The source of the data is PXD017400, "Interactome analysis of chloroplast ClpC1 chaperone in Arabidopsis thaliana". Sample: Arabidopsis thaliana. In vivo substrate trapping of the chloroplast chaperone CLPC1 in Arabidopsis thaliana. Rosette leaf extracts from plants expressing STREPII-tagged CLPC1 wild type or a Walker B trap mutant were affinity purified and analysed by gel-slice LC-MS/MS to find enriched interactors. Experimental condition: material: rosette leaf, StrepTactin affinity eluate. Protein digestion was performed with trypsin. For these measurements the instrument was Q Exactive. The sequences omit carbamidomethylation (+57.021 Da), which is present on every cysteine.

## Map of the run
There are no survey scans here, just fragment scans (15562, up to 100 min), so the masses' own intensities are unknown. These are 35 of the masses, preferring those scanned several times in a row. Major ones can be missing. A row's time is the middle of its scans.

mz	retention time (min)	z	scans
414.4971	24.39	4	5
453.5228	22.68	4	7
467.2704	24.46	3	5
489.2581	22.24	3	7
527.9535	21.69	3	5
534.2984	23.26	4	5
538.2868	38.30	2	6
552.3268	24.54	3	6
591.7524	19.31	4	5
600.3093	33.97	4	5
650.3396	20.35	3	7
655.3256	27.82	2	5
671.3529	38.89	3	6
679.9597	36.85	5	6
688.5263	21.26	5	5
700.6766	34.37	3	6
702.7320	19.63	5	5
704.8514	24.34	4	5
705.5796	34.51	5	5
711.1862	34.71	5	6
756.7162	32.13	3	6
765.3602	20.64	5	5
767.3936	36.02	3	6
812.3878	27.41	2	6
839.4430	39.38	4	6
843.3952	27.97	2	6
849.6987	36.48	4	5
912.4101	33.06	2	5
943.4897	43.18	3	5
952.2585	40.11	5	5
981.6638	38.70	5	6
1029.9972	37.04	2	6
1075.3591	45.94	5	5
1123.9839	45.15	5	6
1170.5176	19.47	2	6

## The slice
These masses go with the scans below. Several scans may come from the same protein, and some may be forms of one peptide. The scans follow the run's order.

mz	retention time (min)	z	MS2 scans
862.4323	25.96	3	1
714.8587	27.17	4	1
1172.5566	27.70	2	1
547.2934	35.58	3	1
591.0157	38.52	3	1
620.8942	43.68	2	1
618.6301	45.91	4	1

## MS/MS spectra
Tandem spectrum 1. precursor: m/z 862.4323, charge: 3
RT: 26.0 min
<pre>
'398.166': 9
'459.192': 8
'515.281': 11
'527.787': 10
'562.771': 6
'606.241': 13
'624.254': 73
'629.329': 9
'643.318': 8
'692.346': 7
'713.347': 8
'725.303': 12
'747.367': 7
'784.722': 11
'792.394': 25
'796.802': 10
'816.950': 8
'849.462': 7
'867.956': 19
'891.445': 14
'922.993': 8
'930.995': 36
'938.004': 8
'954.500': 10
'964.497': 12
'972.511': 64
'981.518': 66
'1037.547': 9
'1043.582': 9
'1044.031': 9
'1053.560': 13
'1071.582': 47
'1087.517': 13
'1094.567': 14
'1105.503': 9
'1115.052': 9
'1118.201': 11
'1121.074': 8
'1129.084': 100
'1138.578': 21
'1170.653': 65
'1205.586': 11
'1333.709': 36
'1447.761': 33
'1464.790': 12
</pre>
Assignments: y5 at 624.254; y6 at 725.303; b9 at 972.511; b10 at 1071.582; b11 at 1170.653; b12 at 1333.709; b13 at 1447.761; b15 2+ at 816.950; b17 2+ at 930.995; b18 2+ at 981.518; b20 2+ at 1094.567; y5-H2O at 606.241; b9-H2O at 954.500; b10-H2O at 1053.560; b10-NH3 2+ at 527.787; b21-H2O 2+ at 1129.084; a10 at 1043.582
Putative peptide: LKNLQNSSSVVYNKGVETPESYE 0.90
Source protein: Wound-responsive family protein (At5g66050, Q8GWL4)

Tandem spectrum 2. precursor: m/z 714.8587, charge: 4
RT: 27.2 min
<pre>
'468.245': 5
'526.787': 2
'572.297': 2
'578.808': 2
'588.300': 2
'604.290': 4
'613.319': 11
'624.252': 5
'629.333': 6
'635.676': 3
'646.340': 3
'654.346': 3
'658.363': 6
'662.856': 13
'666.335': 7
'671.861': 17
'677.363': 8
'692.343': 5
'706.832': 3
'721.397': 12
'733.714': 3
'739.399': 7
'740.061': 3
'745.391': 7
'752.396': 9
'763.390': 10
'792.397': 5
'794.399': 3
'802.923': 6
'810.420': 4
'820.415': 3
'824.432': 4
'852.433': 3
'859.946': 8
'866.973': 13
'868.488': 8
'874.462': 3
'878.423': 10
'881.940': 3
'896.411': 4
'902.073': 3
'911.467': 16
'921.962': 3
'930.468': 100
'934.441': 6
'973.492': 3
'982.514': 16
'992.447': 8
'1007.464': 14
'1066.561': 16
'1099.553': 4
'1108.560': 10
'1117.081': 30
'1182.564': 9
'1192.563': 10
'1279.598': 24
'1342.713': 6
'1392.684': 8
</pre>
Relative to scan 1, this peptide measures about 271.13 Da heavier. Recurring here: that scan's y5. Shifted by that mass, divided by the ion's charge: scan 1's b10 to 1342.713 (b12 here), b17 2+ to 1066.561 (b19 2+ here), b18 2+ to 1117.081 (b20 2+ here).
Assignments: y5 at 624.252; b10 2+ at 578.808; b12 at 1342.713; b12 2+ at 671.861; b13 2+ at 721.397; b14 2+ at 802.923; b15 2+ at 859.946; b19 2+ at 1066.561; b20 2+ at 1117.081; b22 3+ at 820.415; b11-H2O 2+ at 613.319; b12-H2O 2+ at 662.856; b20-NH3 2+ at 1108.560
Putative peptide: DRLKNLQNSSSVVYNKGVETPESYE 0.90
Source protein: Wound-responsive family protein (At5g66050, Q8GWL4)

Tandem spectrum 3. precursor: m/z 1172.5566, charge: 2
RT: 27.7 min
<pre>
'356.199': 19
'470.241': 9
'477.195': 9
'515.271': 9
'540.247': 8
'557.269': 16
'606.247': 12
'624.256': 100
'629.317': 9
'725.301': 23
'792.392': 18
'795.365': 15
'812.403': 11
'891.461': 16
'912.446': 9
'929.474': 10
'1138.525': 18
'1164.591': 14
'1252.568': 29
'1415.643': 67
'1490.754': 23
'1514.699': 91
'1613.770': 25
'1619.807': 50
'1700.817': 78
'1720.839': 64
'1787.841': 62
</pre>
Compared with scan 1, the neutral mass is about 241.18 Da lighter. The peaks in common include scan 1's y5 and y6. Shifted by that mass: that scan's b11 to 929.474 (b9 here).
Assignments: y5 at 624.256; y6 at 725.301; y10 at 1138.525; y11 at 1252.568; y12 at 1415.643; y13 at 1514.699; y14 at 1613.770; y15 at 1700.817; y16 at 1787.841; b3 at 356.199; b4 at 470.241; b5 at 557.269; b9 at 929.474; b14 at 1490.754; b15 at 1619.807; b16 at 1720.839; y5-H2O at 606.247; b5-NH3 at 540.247; b8-H2O at 812.403; b9-NH3 at 912.446
Putative peptide: NLQNSSSVVYNKGVETPESYE 0.99
Source protein: Wound-responsive family protein (At5g66050, Q8GWL4)

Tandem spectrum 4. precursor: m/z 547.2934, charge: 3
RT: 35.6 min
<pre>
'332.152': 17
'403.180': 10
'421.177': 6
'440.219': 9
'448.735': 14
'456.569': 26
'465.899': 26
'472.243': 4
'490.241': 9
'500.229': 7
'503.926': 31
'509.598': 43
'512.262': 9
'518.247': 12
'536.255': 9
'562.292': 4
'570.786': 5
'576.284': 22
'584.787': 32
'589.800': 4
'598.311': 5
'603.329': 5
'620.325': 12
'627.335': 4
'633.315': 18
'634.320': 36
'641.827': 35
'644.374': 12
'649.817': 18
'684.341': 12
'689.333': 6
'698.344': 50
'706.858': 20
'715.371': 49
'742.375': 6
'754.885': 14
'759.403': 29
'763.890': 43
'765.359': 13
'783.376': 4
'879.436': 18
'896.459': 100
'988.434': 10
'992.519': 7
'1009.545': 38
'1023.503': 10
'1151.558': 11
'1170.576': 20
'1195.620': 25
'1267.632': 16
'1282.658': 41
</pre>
Assignments: y5 at 644.374; y6 at 759.403; y7 at 896.459; y7 2+ at 448.735; y8 at 1009.545; y9 at 1195.620; y9 2+ at 598.311; y10 at 1282.658; y10 2+ at 641.827; y11 2+ at 715.371; y12 2+ at 763.890; y12 3+ at 509.598; b12 2+ at 754.885; y6-NH3 at 742.375; y7-NH3 at 879.436; y7-NH3 2+ at 440.219; y8-NH3 at 992.519; y9-NH3 2+ at 589.800; y10-NH3 2+ at 633.315; y11-NH3 2+ at 706.858
Putative peptide: IPFSWIHDREVQL 0.99
Source protein: Stearoyl-[acyl-carrier-protein] 9-desaturase 7, chloroplastic (FAB2, O22832)

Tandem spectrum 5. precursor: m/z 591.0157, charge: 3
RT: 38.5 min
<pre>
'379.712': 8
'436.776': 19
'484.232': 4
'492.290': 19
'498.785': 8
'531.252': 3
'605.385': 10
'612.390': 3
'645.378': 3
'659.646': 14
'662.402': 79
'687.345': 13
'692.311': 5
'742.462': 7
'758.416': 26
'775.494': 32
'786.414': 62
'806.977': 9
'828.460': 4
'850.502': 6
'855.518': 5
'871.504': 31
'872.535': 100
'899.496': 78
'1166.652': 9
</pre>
Assignments: y4 at 492.290; y5 at 605.385; y6 at 662.402; y7 at 775.494; y8 at 872.535; y8 2+ at 436.776; y14 2+ at 742.462; y15 2+ at 806.977; y16 2+ at 850.502; b5 at 531.252; b7 at 687.345; b8 at 786.414; b9 at 899.496; b10 2+ at 498.785; b12 at 1166.652; y6-NH3 at 645.378; y8-NH3 at 855.518; y12-NH3 2+ at 612.390; a8 at 758.416; a9 at 871.504
Putative peptide: ASESRVGVLPIGLGFLR 0.99
Source protein: Wound-responsive family protein (At5g66050, Q8GWL4)

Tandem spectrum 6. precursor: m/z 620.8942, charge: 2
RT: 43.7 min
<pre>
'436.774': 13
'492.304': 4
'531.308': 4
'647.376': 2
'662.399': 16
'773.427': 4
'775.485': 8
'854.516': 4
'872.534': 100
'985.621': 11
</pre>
Against scan 5, the neutral mass is about 530.25 Da lighter. Shared peaks include scan 5's y6, y7, y8 and y8 2+.
Assignments: y6 at 662.399; y7 at 775.485; y8 at 872.534; y8 2+ at 436.774; y9 at 985.621
Putative peptide: VGVLPIGLGFLR 0.90
Source protein: Wound-responsive family protein (At5g66050, Q8GWL4)

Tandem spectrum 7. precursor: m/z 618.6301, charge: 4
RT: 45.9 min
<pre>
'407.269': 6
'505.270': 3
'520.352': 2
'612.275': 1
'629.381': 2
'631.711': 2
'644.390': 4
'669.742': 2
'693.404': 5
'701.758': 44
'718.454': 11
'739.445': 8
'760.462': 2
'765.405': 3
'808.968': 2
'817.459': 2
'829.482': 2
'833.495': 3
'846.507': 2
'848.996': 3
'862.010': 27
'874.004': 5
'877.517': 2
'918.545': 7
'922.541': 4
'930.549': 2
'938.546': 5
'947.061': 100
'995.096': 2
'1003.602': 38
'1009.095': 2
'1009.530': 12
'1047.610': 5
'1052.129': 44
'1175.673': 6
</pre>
Assignments: y3 at 407.269; y4 at 520.352; y6 at 718.454; y7 at 846.507; y13 2+ at 833.495; y14 2+ at 862.010; y15 2+ at 918.545; y16 2+ at 947.061; y16 3+ at 631.711; y17 2+ at 1003.602; y18 2+ at 1052.129; y18 3+ at 701.758; y19 3+ at 739.445; b16 2+ at 877.517; y7-NH3 at 829.482; y16-NH3 2+ at 938.546; y17-NH3 2+ at 995.096
Putative peptide: VGVLPIGLGFLRQFKQPTIFLK 0.99
Source protein: Wound-responsive family protein (At5g66050, Q8GWL4)

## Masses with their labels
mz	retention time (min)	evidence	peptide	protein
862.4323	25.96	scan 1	LKNLQNSSSVVYNKGVETPESYE	Wound-responsive family protein (Q8GWL4)
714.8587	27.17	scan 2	DRLKNLQNSSSVVYNKGVETPESYE	Wound-responsive family protein (Q8GWL4)
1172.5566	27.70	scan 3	NLQNSSSVVYNKGVETPESYE	Wound-responsive family protein (Q8GWL4)
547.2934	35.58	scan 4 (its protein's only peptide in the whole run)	IPFSWIHDREVQL	FAB2 (rests on one peptide)
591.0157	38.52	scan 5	ASESRVGVLPIGLGFLR	Wound-responsive family protein (Q8GWL4)
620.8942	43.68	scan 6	VGVLPIGLGFLR	Wound-responsive family protein (Q8GWL4)
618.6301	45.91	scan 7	VGVLPIGLGFLRQFKQPTIFLK	Wound-responsive family protein (Q8GWL4)

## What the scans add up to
- Scans 1, 2, 3, 5, 6 and 7: 6 peptides of Wound-responsive family protein (At5g66050, Q8GWL4). These scans cover residues 123-149 and 316-340 of its 340 residues.